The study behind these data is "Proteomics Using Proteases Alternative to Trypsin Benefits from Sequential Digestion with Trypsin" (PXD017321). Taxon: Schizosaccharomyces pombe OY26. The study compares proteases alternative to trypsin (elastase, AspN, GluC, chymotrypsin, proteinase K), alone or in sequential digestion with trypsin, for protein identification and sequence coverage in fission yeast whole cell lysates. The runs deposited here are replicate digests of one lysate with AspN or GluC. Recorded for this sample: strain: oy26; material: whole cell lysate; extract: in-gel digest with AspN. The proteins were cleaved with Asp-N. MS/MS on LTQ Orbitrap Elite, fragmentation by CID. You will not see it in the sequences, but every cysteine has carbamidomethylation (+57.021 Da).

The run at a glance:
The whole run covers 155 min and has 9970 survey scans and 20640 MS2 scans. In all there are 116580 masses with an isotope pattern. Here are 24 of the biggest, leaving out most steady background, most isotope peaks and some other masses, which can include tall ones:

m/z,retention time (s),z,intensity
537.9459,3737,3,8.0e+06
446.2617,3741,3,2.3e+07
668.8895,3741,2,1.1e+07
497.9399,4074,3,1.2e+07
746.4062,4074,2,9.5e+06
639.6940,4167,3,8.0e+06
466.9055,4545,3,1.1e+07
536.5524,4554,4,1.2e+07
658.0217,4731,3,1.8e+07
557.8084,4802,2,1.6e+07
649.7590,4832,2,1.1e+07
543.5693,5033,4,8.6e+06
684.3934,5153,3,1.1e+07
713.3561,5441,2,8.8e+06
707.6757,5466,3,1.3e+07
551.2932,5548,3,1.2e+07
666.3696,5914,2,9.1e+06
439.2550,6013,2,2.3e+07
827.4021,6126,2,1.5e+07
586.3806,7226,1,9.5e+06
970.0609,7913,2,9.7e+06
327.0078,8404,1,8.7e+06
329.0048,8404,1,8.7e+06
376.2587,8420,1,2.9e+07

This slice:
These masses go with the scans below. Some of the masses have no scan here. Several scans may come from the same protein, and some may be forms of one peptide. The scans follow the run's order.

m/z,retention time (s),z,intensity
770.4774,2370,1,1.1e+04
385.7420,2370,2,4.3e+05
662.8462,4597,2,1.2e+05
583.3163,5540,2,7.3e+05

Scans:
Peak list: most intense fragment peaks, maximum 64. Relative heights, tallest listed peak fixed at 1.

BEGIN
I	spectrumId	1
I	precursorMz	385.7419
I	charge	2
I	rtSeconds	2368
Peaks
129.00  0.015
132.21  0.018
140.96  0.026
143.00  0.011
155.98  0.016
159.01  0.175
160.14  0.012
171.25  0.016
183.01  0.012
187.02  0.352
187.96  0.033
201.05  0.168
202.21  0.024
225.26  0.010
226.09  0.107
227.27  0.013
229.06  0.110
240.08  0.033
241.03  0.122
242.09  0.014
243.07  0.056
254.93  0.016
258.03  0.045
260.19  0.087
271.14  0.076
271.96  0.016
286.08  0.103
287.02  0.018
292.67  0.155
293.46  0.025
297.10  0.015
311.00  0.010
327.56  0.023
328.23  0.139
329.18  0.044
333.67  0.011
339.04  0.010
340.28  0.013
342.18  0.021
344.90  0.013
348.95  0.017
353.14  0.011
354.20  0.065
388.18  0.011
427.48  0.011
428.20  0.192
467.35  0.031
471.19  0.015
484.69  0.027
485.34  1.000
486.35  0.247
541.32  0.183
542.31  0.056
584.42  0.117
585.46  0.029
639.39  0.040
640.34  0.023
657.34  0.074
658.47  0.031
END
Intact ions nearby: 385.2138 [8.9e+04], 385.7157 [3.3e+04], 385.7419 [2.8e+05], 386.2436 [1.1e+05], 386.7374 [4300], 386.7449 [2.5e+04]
Peptide: DAVPKKL
Posterior probability: 0.99
Next best: none
Explained peaks: [(260.19, "y2"), (328.23, "y6++"), (485.34, "y4"), (486.35, "y4 iso1"), (584.42, "y5"), (639.39, "b6")]

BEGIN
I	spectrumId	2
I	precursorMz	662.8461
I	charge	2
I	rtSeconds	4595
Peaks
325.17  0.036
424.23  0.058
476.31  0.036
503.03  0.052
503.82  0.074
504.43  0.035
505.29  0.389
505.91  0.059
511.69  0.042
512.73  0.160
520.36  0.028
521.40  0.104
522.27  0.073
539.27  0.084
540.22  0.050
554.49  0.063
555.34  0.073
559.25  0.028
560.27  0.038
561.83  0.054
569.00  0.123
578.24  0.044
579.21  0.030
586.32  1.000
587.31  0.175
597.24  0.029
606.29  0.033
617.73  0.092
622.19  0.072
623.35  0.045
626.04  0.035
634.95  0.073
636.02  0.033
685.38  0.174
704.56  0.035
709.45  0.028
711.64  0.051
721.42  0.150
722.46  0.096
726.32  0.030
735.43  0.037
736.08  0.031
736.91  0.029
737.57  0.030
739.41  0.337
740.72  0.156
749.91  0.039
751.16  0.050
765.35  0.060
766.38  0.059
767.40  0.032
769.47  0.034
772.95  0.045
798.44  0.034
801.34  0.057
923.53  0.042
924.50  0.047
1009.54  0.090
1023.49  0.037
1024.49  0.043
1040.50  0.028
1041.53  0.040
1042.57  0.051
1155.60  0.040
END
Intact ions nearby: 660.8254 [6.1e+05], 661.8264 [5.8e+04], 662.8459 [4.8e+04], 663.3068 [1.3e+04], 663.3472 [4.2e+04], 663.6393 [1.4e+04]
Peptide: DSLPNLVPEQRG
Posterior probability: 0.90
Next best: none
Explained peaks: [(505.29, "y9++"), (561.83, "y10++"), (586.32, "y5"), (685.38, "y6"), (721.42, "b7-H2O"), (739.41, "b7"), (798.44, "y7"), (1009.54, "y9")]

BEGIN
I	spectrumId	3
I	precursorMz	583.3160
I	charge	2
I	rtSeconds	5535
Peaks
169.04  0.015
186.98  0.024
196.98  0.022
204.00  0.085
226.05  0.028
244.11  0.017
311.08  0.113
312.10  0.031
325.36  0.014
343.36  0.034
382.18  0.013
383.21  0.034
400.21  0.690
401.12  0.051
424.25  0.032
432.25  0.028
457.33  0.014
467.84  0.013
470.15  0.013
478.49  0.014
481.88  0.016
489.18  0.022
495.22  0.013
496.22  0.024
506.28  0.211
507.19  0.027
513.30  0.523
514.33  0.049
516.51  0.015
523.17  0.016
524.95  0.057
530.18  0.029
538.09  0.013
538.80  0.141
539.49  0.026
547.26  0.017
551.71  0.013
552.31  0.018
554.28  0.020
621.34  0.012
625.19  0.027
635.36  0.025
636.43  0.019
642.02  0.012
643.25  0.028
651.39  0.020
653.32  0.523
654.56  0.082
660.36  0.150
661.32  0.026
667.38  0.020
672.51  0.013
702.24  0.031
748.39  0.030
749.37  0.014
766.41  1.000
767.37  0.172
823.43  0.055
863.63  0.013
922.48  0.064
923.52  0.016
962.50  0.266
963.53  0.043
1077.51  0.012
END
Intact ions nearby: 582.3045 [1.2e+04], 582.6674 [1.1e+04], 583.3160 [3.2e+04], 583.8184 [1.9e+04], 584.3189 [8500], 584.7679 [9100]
Peptide: DKVYFLPVNA
Posterior probability: 0.99
Next best: none
Explained peaks: [(383.21, "y4-NH3"), (400.21, "y4"), (424.25, "int. LPVN"), (432.25, "b7++"), (506.28, "b4"), (513.30, "y5"), (538.80, "b9++"), (653.32, "b5"), (660.36, "y6"), (748.39, "b6-H2O"), (749.37, "b6-NH3"), (766.41, "b6"), (823.43, "y7"), (922.48, "y8"), (962.50, "b8")]

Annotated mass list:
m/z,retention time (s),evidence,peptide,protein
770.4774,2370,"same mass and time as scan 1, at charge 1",DAVPKKL,tal1
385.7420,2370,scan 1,DAVPKKL,tal1
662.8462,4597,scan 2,DSLPNLVPEQRG,SPAC2E11.10
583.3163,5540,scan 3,DKVYFLPVNA,ura1